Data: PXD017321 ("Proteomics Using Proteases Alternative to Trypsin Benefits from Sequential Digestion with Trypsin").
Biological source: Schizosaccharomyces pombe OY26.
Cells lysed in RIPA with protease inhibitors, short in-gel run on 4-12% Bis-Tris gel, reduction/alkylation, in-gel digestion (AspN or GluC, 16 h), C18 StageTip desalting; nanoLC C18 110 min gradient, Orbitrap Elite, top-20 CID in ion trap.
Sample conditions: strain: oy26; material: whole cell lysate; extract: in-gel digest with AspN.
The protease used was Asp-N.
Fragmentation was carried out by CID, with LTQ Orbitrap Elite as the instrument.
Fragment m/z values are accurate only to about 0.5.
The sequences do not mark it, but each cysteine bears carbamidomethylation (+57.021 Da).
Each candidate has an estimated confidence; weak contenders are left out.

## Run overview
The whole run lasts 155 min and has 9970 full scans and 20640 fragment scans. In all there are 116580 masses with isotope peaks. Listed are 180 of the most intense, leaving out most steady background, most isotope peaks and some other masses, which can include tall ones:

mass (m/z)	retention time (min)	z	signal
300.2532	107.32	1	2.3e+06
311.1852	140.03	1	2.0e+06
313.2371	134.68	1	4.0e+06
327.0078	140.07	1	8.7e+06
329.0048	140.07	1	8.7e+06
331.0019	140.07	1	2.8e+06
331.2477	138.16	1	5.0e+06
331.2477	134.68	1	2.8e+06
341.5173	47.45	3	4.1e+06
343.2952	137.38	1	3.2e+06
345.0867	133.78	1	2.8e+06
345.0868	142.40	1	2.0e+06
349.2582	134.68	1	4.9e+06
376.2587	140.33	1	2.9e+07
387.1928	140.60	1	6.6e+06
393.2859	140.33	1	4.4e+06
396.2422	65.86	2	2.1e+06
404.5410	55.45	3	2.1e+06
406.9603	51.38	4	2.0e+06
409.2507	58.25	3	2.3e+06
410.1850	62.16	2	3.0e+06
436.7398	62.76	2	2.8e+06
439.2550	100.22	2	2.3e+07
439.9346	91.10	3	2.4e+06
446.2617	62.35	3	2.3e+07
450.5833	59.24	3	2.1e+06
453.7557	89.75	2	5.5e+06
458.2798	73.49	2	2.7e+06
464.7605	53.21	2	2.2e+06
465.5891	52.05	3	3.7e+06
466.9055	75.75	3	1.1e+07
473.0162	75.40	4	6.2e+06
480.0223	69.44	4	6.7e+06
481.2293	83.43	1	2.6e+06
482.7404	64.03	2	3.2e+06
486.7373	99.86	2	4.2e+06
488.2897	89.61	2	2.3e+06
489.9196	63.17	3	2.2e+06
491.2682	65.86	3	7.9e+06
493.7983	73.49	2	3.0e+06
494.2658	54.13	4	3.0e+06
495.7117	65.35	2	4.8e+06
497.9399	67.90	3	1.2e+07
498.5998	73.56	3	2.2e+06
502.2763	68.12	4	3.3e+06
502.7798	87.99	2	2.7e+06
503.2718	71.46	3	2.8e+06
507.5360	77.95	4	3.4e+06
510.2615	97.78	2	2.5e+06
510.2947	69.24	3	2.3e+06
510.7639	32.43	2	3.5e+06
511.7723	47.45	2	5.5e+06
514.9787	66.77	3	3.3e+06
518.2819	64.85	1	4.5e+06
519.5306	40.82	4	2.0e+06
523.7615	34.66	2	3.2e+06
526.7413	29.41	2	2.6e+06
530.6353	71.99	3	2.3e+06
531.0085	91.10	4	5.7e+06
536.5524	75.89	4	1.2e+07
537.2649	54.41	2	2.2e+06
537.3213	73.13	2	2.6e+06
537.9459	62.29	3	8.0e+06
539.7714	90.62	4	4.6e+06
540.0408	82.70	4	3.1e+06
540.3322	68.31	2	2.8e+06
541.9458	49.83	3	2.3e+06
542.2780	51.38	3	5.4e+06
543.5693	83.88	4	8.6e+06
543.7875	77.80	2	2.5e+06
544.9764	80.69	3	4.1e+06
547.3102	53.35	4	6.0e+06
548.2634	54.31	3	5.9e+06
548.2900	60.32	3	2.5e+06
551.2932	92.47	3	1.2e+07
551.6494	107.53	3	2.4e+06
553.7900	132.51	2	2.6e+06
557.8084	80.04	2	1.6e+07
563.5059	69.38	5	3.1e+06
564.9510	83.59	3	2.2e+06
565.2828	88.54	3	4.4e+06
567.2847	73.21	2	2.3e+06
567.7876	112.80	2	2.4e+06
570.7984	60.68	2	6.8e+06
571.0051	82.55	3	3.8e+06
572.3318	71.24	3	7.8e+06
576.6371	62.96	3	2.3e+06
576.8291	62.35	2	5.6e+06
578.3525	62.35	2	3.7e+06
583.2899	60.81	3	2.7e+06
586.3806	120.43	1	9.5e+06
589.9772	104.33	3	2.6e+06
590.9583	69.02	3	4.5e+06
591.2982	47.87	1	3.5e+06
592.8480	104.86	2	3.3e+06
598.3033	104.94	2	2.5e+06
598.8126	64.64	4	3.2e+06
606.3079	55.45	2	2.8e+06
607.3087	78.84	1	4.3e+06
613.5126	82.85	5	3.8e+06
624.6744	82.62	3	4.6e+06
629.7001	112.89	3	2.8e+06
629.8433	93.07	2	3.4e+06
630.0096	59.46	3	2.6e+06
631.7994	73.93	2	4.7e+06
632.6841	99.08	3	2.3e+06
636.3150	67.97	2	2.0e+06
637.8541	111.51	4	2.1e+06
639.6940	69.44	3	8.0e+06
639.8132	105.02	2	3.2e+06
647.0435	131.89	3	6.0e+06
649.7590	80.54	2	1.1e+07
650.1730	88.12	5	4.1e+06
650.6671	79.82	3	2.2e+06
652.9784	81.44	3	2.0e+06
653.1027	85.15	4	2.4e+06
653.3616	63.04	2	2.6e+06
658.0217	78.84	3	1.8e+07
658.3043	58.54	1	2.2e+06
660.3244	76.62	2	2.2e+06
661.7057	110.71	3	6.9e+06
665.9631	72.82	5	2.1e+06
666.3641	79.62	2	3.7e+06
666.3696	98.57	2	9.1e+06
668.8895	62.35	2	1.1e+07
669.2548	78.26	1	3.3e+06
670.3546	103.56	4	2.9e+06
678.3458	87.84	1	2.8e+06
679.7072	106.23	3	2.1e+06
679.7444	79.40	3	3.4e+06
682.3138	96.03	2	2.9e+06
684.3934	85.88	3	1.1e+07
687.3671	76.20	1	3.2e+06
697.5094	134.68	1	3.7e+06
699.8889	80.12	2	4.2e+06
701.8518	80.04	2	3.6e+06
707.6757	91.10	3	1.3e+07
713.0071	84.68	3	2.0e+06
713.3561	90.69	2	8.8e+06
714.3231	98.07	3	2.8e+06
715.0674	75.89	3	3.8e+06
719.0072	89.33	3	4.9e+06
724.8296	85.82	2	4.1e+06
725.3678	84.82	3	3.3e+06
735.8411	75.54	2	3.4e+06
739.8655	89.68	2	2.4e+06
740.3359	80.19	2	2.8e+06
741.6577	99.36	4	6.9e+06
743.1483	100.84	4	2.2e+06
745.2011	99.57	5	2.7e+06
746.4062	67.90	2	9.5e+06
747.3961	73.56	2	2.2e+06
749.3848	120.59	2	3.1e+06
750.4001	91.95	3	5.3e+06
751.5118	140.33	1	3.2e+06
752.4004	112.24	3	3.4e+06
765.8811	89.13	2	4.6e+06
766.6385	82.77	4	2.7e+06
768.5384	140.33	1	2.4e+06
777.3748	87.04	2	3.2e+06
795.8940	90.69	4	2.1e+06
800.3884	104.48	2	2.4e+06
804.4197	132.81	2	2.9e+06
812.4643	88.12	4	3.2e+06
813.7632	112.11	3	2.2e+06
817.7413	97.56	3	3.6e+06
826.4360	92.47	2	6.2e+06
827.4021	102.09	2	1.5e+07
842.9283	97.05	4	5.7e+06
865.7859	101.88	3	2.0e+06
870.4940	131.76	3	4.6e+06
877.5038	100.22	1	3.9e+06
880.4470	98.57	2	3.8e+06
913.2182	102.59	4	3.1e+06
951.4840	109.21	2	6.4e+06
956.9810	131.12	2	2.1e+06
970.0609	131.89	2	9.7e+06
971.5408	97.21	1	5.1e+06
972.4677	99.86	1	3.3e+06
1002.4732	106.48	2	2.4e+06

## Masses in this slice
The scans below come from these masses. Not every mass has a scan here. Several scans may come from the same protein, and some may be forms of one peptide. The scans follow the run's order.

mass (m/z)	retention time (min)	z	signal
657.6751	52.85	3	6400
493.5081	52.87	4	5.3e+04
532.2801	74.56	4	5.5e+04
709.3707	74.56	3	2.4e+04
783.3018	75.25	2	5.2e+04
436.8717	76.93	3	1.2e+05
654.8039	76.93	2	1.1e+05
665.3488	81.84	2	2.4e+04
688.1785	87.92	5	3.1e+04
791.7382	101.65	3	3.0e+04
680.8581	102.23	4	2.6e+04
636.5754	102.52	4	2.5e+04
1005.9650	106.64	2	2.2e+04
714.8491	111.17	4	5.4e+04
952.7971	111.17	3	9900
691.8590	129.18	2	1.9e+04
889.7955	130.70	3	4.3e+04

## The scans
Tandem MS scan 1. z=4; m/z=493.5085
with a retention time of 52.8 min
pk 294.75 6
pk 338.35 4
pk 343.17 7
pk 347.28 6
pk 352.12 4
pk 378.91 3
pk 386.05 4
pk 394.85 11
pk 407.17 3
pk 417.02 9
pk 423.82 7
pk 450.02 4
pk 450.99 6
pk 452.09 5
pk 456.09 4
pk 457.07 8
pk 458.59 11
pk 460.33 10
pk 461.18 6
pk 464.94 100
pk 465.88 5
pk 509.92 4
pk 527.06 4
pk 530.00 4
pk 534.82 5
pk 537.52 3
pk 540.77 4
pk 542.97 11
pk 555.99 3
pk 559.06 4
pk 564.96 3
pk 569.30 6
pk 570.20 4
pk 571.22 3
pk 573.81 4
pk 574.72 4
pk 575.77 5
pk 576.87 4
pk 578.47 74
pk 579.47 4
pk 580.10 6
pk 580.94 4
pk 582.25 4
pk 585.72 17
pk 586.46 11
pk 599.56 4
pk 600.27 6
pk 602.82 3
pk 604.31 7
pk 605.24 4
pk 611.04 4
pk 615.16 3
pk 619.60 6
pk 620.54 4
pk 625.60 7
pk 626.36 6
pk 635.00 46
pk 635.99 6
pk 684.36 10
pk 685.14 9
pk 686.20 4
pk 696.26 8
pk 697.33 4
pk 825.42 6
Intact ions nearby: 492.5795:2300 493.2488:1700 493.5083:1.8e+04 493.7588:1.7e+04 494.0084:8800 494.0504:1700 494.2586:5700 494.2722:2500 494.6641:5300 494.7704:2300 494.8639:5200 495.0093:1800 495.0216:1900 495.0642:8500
Possible sequences:
1. DTKMKVISDKEGYESLK [0.99]
Protein: Probable mannosyl-oligosaccharide glucosidase (SPAC6G10.09, O14255)
Peak identities:
- y3, 347.28
- y6, 696.26
- y7, 825.42
- y10^2+, 578.47
- y11^2+, 635.00
- y12^2+, 684.36
- y15^3+, 585.72
- b5, 604.31
- b5 isotope, 605.24
- y6 isotope, 697.33

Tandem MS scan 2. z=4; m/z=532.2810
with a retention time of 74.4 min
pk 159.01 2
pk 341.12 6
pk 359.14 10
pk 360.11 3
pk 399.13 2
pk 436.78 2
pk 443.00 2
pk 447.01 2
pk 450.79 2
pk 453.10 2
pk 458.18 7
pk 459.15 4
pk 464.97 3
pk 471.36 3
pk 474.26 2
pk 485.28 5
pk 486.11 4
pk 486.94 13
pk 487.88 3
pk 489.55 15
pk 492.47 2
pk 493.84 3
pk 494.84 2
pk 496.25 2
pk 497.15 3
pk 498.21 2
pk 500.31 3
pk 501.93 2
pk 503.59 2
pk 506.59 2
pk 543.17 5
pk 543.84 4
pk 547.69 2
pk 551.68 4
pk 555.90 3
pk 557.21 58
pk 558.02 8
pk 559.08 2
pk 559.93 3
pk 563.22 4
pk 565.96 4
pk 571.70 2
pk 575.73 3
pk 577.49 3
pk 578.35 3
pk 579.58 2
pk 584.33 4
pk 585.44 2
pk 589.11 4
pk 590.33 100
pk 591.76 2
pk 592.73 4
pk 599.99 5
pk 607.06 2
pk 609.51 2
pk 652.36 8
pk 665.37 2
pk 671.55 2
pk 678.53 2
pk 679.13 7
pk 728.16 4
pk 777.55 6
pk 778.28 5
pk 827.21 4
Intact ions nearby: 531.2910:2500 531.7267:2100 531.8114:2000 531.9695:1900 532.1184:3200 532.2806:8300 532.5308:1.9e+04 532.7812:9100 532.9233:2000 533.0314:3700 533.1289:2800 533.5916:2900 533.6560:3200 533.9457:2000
Possible sequences:
1. DGWVGREQILGEEARSKVP [0.99]
Protein: Probable mannosyl-oligosaccharide glucosidase (SPAC6G10.09, O14255)
Peak identities:
- y9^2+, 486.94
- y11^2+, 599.99
- y15^3+, 557.21
- y16^3+, 590.33
- b3, 359.14
- b4, 458.18
- b3-18, 341.12
- imm(W), 159.01
- b3 isotope, 360.11

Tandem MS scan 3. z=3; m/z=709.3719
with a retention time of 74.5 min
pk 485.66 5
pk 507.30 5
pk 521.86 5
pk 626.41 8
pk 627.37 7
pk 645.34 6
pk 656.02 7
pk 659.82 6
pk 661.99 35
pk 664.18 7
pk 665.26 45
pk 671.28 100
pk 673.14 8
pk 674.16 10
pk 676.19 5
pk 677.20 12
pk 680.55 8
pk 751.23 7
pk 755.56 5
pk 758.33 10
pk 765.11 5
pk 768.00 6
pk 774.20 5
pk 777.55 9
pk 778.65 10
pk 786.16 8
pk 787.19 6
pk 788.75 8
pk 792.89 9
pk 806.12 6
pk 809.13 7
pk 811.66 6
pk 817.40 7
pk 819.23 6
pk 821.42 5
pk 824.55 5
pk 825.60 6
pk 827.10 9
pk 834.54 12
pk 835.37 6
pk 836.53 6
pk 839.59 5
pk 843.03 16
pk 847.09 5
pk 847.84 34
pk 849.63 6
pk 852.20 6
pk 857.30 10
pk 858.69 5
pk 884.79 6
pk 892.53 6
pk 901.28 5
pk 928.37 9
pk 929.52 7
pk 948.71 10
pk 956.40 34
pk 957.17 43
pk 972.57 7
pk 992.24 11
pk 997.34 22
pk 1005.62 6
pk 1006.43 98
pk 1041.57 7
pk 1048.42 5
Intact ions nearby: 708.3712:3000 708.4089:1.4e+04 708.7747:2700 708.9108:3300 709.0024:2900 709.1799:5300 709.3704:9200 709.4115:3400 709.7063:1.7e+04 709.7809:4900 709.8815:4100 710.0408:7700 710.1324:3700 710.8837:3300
Possible sequences:
1. DGWVGREQILGEEARSKVP [0.99]
Protein: Probable mannosyl-oligosaccharide glucosidase (SPAC6G10.09, O14255)
Peak identities:
- y7, 786.16
- y9, 972.57
- b8, 928.37
- b9, 1041.57
- b17^2+, 956.40
- b12-18^2+, 661.99
- y18^2+ or b18^2+, 1006.43

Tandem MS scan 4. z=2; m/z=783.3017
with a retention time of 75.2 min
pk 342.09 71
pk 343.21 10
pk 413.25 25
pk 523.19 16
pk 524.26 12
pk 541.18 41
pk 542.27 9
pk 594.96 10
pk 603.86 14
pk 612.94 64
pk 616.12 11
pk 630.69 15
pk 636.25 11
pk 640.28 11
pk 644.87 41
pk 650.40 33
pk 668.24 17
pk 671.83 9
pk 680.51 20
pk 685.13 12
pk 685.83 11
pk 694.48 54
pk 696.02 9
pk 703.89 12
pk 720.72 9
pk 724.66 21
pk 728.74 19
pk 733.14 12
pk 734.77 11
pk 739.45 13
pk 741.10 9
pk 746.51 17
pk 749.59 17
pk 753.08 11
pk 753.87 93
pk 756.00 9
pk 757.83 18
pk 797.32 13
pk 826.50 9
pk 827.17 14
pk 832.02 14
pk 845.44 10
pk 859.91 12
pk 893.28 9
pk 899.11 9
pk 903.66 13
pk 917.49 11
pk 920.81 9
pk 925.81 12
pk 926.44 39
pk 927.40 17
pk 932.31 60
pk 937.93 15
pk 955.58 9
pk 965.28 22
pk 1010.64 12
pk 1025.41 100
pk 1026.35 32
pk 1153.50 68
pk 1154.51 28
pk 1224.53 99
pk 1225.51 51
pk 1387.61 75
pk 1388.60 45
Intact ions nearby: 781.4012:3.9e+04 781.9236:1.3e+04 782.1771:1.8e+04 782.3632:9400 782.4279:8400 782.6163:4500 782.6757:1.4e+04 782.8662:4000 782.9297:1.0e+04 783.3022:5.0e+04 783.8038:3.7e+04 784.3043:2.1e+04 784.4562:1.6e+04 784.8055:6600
Possible sequences:
1. DNHWDEEVQAYC [0.99]
Protein: Probable mannosyl-oligosaccharide glucosidase (SPAC6G10.09, O14255)
Peak identities:
- y2, 342.09
- y3, 413.25
- y4, 541.18
- y5, 640.28
- b5, 668.24
- b6, 797.32
- b7, 926.44
- b8, 1025.41
- b9, 1153.50
- b10, 1224.53
- b10^2+, 612.94
- b11, 1387.61
- b11^2+, 694.48
- y4-18, 523.19
- y4 isotope, 542.27
- b7 isotope, 927.40
- b8 isotope, 1026.35
- b9 isotope, 1154.51
- b10 isotope, 1225.51
- b11 isotope, 1388.60

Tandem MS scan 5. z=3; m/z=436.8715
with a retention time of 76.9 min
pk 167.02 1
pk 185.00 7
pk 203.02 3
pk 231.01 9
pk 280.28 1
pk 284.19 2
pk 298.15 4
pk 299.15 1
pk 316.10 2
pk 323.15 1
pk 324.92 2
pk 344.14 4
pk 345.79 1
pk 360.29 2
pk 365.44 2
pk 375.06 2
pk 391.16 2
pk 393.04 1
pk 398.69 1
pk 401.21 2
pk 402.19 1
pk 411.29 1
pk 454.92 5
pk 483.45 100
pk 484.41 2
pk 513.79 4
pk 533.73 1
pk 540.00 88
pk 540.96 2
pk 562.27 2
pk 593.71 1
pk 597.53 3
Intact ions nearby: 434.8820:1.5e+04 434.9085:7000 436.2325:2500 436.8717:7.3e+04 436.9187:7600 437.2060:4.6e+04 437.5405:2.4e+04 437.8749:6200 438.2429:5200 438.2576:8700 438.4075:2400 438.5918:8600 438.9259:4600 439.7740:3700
Possible sequences:
1. DDIGAFGWKHY [0.99]
Protein: Probable mannosyl-oligosaccharide glucosidase (SPAC6G10.09, O14255)
Peak identities:
- y7^2+, 454.92
- y8^2+, 483.45
- y9^2+, 540.00
- y10^2+, 597.53
- b2, 231.01
- b3, 344.14
- b4, 401.21
- a2, 203.02

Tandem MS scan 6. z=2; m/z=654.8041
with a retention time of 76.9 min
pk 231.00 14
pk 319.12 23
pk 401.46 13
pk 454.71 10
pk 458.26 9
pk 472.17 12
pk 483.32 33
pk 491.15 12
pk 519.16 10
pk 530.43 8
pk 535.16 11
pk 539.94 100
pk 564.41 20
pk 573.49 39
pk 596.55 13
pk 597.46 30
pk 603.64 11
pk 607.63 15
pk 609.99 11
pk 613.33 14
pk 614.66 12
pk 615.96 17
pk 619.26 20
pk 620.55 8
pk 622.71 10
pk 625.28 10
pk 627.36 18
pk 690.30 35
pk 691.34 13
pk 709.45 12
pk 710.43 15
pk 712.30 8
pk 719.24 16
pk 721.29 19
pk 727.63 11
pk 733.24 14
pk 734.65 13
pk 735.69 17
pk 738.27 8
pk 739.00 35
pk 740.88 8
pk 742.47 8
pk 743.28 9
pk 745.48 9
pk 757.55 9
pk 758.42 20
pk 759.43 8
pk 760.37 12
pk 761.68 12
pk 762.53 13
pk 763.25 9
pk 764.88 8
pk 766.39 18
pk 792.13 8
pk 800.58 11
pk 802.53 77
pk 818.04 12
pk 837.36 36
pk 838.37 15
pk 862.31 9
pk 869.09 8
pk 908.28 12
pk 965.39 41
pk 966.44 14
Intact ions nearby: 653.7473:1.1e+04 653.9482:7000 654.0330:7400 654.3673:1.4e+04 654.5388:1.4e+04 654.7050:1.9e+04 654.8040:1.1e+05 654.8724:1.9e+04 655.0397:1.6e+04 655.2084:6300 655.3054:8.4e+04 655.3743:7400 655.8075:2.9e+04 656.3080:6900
The same neutral mass as scan 5, at another charge and at about the same time. Shared peaks include that scan's b2, y7^2+, y8^2+, y9^2+ and y10^2+.
Possible sequences:
1. DDIGAFGWKHY [0.99]
Protein: Probable mannosyl-oligosaccharide glucosidase (SPAC6G10.09, O14255)
Peak identities:
- y2, 319.12
- y5, 690.30
- y6, 837.36
- y7, 908.28
- y7^2+, 454.71
- y8, 965.39
- y8^2+, 483.32
- y9^2+, 539.94
- y10^2+, 597.46
- b2, 231.00
- b5, 472.17
- b6, 619.26
- b8, 862.31
- y5 isotope, 691.34
- y6 isotope, 838.37
- y8 isotope, 966.44

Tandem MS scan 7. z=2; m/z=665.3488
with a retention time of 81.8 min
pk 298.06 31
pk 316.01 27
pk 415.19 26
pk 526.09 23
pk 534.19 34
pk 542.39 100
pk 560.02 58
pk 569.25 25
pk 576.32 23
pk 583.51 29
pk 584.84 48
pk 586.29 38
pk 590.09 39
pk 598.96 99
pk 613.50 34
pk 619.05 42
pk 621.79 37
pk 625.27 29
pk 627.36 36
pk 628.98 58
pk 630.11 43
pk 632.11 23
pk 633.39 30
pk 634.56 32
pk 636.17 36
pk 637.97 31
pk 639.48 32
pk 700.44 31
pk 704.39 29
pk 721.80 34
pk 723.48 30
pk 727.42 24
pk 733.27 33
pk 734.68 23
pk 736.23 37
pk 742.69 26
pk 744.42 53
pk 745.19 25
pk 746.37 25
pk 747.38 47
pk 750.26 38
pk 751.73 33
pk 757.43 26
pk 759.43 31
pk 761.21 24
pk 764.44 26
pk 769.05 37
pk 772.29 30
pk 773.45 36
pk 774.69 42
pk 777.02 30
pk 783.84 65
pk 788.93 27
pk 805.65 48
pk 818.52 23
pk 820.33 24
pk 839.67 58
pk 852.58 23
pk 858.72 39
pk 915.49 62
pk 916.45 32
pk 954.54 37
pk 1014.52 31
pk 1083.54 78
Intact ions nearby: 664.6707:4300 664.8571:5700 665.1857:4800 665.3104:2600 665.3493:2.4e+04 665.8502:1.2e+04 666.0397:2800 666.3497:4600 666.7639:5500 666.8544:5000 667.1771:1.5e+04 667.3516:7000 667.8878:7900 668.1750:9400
Possible sequences:
1. DSIVSKNPIELD [0.99]
Protein: Probable mannosyl-oligosaccharide glucosidase (SPAC6G10.09, O14255)
Peak identities:
- y5, 586.29
- y6, 700.44
- y8, 915.49
- y9, 1014.52
- b4, 415.19
- b7, 744.42
- b9, 954.54
- b10, 1083.54
- y5-17, 569.25
- b7-17, 727.42
- y8 isotope, 916.45

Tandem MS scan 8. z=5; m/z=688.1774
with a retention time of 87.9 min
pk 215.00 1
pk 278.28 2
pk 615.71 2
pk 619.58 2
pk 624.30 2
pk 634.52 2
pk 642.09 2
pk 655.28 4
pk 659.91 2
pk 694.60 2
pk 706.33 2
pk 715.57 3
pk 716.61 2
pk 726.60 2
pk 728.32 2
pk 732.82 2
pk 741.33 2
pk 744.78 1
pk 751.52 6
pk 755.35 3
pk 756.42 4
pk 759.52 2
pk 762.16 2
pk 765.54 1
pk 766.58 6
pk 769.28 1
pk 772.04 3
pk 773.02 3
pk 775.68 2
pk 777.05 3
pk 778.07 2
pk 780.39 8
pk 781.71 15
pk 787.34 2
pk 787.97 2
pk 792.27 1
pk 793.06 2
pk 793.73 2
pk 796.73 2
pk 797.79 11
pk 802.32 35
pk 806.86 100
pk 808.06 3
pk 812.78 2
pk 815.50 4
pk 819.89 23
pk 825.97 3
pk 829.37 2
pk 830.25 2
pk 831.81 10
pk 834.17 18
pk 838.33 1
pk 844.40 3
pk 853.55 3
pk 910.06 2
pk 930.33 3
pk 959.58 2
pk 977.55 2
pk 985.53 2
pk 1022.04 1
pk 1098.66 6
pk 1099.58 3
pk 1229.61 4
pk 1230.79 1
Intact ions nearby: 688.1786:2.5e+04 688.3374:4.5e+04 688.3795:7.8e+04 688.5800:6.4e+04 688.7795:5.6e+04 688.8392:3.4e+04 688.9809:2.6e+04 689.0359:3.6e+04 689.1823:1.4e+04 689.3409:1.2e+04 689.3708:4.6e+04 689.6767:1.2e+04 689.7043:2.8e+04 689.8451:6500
Possible sequences: no peptide assigned

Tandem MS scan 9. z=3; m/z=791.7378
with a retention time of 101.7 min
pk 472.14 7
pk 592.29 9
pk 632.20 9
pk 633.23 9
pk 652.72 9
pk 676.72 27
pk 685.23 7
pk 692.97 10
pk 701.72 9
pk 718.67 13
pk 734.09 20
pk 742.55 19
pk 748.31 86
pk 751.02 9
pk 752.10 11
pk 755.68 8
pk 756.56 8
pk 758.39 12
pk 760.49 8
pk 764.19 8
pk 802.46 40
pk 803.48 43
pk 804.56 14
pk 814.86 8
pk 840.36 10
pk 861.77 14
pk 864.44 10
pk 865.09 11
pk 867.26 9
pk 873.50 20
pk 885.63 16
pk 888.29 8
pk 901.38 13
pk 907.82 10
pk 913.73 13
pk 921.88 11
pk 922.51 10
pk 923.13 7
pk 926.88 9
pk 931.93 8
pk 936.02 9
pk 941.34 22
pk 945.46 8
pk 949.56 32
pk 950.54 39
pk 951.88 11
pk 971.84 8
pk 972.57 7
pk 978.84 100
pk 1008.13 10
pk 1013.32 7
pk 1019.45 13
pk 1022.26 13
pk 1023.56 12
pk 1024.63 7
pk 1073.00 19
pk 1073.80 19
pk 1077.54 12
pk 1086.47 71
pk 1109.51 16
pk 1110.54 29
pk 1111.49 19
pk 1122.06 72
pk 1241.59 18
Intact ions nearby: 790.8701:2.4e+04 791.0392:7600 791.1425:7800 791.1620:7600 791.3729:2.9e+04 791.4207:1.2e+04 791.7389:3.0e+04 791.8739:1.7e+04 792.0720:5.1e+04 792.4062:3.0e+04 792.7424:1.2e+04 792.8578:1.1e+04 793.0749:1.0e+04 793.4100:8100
Possible sequences:
1. DIVFNYASSKKISEEMISQAI [0.90]
Protein: Probable mannosyl-oligosaccharide glucosidase (SPAC6G10.09, O14255)
Peak identities:
- y18^2+, 1023.56
- y19^2+, 1073.00
- b16^2+, 921.88
- b17^2+, 978.84
- b18^2+, 1022.26
- b19^2+, 1086.47
- b20^3+, 748.31
- y15-18^2+, 802.46

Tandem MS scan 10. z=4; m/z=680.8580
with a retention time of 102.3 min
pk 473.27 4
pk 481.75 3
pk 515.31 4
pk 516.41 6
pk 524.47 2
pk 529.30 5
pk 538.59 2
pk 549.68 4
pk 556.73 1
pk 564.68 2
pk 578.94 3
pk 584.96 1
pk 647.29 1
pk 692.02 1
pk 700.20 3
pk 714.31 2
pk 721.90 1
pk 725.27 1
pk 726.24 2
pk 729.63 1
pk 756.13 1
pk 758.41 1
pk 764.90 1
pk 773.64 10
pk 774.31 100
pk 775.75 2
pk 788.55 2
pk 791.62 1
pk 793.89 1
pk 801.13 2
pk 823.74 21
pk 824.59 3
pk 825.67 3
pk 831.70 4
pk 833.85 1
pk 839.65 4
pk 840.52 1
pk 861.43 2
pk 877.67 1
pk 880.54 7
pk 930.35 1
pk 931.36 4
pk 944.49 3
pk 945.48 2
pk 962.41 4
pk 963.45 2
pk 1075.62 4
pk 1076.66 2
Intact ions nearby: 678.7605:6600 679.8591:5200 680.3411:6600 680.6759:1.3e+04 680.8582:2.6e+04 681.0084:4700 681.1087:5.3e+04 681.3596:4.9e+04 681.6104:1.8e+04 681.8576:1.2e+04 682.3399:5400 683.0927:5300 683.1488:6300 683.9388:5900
Possible sequences:
1. DIERSLFTIVPSRPHFPRGFYW [0.99]
Protein: Probable mannosyl-oligosaccharide glucosidase (SPAC6G10.09, O14255)
Peak identities:
- y3, 515.31
- y12^2+, 774.31
- y13^2+, 823.74
- b6, 714.31
- b8, 962.41
- b8^2+, 481.75
- b9, 1075.62
- b8-18, 944.49
- b8-18 isotope, 945.48
- b8 isotope, 963.45
- b9 isotope, 1076.66

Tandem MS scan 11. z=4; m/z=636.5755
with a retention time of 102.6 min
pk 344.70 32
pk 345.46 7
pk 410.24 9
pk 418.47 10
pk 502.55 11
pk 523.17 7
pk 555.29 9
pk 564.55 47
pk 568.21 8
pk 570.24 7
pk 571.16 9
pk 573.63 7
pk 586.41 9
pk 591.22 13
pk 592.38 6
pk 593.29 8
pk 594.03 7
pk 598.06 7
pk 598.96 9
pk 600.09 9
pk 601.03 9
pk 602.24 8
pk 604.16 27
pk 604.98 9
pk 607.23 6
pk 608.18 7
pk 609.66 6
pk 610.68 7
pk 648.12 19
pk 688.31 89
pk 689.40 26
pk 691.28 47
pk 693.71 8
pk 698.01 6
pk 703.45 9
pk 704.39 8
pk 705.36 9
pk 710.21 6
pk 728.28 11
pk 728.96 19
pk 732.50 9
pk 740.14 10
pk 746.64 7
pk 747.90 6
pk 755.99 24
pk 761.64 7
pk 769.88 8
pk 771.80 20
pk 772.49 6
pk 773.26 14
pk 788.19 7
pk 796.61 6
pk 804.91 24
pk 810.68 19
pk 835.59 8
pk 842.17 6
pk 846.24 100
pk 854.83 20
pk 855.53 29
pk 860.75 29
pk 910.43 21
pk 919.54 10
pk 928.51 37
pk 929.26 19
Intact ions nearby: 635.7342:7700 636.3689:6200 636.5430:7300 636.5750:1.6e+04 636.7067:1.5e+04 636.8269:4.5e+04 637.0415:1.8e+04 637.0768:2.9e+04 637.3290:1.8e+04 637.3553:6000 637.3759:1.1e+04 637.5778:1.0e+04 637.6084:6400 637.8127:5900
Possible sequences:
1. DKNLQEFEEKFQATFPLKAPY [0.99]
Protein: Probable mannosyl-oligosaccharide glucosidase (SPAC6G10.09, O14255)
Peak identities:
- y5, 591.22
- y6, 688.31
- y6^2+, 344.70
- y10^2+, 568.21
- b6, 728.28
- b14^2+, 854.83
- b15^2+, 928.51
- b6-18, 710.21
- b15-18^2+ or y8-17, 919.54
- y5 isotope, 592.38
- y6 isotope, 689.40

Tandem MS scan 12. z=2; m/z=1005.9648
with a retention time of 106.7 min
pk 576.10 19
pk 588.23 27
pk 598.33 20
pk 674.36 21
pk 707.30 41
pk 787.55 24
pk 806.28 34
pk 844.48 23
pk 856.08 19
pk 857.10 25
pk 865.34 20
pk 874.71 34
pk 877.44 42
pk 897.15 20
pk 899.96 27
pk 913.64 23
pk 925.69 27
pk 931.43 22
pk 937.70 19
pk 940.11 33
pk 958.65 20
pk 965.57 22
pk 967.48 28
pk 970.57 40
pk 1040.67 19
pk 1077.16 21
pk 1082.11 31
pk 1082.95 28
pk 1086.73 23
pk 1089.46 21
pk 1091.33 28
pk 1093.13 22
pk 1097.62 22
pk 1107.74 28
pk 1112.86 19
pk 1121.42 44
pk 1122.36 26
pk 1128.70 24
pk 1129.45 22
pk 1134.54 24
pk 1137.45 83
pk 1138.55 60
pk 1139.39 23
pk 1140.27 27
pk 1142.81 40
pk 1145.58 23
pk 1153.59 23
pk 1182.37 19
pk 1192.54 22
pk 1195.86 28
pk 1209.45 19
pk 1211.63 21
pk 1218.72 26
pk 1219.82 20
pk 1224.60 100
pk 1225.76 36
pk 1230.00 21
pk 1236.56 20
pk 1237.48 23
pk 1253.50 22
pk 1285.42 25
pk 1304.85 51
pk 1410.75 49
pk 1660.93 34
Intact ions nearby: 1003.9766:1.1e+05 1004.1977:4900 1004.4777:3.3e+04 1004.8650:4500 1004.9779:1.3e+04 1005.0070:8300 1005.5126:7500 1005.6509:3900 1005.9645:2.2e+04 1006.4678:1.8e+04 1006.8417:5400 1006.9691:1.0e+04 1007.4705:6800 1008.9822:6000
Possible sequences:
1. DENELWSPYGIRSLSMN [0.99]
Protein: Probable mannosyl-oligosaccharide glucosidase (SPAC6G10.09, O14255)
Peak identities:
- y6, 707.30
- y8, 877.44
- y9, 1040.67
- y10, 1137.45
- y11, 1224.60
- y12, 1410.75
- b6, 787.55
- b9, 1134.54
- b11, 1304.85
- b14, 1660.93
- b16^2+, 940.11
- b15^2+ or b7, 874.71
- y10 isotope, 1138.55
- y11 isotope, 1225.76

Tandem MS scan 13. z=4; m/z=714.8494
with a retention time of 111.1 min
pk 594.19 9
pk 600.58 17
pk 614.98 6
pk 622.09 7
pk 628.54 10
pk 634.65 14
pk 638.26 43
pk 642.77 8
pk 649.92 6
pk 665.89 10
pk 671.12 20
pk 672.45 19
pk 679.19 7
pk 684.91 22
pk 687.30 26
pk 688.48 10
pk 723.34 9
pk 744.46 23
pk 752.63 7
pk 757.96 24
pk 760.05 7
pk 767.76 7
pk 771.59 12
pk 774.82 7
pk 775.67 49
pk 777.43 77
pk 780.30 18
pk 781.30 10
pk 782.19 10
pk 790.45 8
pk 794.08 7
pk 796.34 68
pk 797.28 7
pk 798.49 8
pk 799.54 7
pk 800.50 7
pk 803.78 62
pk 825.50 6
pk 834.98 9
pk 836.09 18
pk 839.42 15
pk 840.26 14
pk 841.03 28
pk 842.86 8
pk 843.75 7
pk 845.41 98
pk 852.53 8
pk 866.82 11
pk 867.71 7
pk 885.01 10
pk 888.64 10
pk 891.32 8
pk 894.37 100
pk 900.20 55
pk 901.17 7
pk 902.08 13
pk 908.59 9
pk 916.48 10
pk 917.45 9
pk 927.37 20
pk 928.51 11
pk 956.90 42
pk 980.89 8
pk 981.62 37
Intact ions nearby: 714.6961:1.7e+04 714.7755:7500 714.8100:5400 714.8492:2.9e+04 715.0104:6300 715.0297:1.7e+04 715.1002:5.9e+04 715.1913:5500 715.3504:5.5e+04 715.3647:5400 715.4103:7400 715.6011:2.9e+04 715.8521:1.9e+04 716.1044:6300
Possible sequences:
1. DTEKAHQIFAHTAFSNLFGNVGFFTG [0.85]
Protein: Probable mannosyl-oligosaccharide glucosidase (SPAC6G10.09, O14255)
Peak identities:
- y8, 798.49
- b15^2+, 842.86
- b16^2+, 900.20
- b17^2+, 956.90
- b17^3+, 638.26
- b21^3+, 777.43
- b22^3+, 796.34
- b23^3+, 845.41
- y17^2+ or b24^3+, 894.37

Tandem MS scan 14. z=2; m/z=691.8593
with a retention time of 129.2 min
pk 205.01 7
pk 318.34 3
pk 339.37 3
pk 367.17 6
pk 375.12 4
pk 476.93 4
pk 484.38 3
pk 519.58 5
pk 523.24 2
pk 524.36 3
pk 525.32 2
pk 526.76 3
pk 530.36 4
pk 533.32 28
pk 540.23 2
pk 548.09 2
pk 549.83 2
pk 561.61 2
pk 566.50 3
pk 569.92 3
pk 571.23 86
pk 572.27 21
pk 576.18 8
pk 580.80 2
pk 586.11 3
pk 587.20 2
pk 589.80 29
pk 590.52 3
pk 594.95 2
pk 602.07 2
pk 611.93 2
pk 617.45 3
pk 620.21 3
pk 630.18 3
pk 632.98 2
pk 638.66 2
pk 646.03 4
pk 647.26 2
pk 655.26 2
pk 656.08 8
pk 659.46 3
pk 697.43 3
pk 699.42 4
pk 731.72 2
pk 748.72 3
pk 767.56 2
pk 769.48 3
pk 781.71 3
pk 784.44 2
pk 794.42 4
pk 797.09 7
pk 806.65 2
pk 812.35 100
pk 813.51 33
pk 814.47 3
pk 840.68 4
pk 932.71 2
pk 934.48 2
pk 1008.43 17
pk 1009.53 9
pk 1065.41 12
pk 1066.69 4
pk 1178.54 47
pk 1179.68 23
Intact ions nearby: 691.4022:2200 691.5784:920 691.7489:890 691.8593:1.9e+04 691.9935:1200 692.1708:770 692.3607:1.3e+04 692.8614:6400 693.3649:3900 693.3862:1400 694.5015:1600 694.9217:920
Possible sequences:
1. DEGFHLLPVGLW [0.99]
Protein: Probable mannosyl-oligosaccharide glucosidase (SPAC6G10.09, O14255)
Peak identities:
- y1, 205.01
- y3, 375.12
- y5, 571.23
- y8, 934.48
- b5, 586.11
- b7, 812.35
- b9, 1008.43
- b10, 1065.41
- b10^2+, 533.32
- b11, 1178.54
- b11^2+, 589.80
- y5 isotope, 572.27
- b7 isotope, 813.51
- b9 isotope, 1009.53
- b11 isotope, 1179.68

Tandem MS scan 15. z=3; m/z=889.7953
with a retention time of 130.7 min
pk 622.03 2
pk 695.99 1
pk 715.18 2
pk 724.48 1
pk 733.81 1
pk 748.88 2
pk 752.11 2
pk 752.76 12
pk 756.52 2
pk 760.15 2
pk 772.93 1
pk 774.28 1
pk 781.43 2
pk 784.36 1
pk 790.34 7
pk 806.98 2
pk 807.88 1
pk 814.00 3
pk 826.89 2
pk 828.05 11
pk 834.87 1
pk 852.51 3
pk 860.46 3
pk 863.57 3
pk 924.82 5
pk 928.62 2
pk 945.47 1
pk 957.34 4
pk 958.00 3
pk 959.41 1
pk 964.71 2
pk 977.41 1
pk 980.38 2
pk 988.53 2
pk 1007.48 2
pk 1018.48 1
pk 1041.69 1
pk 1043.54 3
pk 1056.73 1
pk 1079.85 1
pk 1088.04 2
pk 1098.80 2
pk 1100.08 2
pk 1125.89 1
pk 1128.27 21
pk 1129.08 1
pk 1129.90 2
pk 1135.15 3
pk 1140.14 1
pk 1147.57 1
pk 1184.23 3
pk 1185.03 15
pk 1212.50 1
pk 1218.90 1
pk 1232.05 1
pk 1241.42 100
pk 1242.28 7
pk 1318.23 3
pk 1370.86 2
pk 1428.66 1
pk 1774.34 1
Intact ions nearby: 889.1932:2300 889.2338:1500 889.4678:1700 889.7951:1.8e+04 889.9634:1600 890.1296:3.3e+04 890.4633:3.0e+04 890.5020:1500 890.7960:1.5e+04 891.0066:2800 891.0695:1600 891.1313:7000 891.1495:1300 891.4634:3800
Possible sequences:
1. DDPINVCHKGYVTLLPMMLGLLPA [0.90]
Protein: Probable mannosyl-oligosaccharide glucosidase (SPAC6G10.09, O14255)
Peak identities:
- y18^2+, 1007.48
- b14^2+, 806.98
- b15^2+, 863.57
- b20^2+, 1128.27
- b20^3+, 752.76
- b21^2+, 1185.03
- b21^3+, 790.34
- b22^2+, 1241.42
- b22^3+, 828.05
- b23^3+, 860.46

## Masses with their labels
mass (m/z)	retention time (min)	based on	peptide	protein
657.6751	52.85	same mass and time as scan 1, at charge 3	DTKMKVISDKEGYESLK	SPAC6G10.09
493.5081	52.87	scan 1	DTKMKVISDKEGYESLK	SPAC6G10.09
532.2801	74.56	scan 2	DGWVGREQILGEEARSKVP	SPAC6G10.09
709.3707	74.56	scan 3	DGWVGREQILGEEARSKVP	SPAC6G10.09
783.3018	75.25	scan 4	DNHWDEEVQAYC	SPAC6G10.09
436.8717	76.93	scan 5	DDIGAFGWKHY	SPAC6G10.09
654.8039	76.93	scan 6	DDIGAFGWKHY	SPAC6G10.09
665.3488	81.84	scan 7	DSIVSKNPIELD	SPAC6G10.09
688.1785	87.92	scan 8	unknown	-
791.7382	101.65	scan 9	DIVFNYASSKKISEEMISQAI	SPAC6G10.09
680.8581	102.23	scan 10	DIERSLFTIVPSRPHFPRGFYW	SPAC6G10.09
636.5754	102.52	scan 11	DKNLQEFEEKFQATFPLKAPY	SPAC6G10.09
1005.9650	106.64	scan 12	DENELWSPYGIRSLSMN	SPAC6G10.09
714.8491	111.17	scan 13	DTEKAHQIFAHTAFSNLFGNVGFFTG	SPAC6G10.09
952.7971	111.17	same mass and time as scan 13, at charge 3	DTEKAHQIFAHTAFSNLFGNVGFFTG	SPAC6G10.09
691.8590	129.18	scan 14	DEGFHLLPVGLW	SPAC6G10.09
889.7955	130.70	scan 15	DDPINVCHKGYVTLLPMMLGLLPA	SPAC6G10.09

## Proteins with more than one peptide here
- Scans 1, 2, 3, 4, 5, 6, 7, 9, 10, 11, 12, 13, 14 and 15: 12 peptides of Probable mannosyl-oligosaccharide glucosidase (SPAC6G10.09, O14255). These scans cover residues 89-99, 236-252, 286-365, 390-423, 442-460, 637-648, 656-679 and 693-709 of its 808 residues.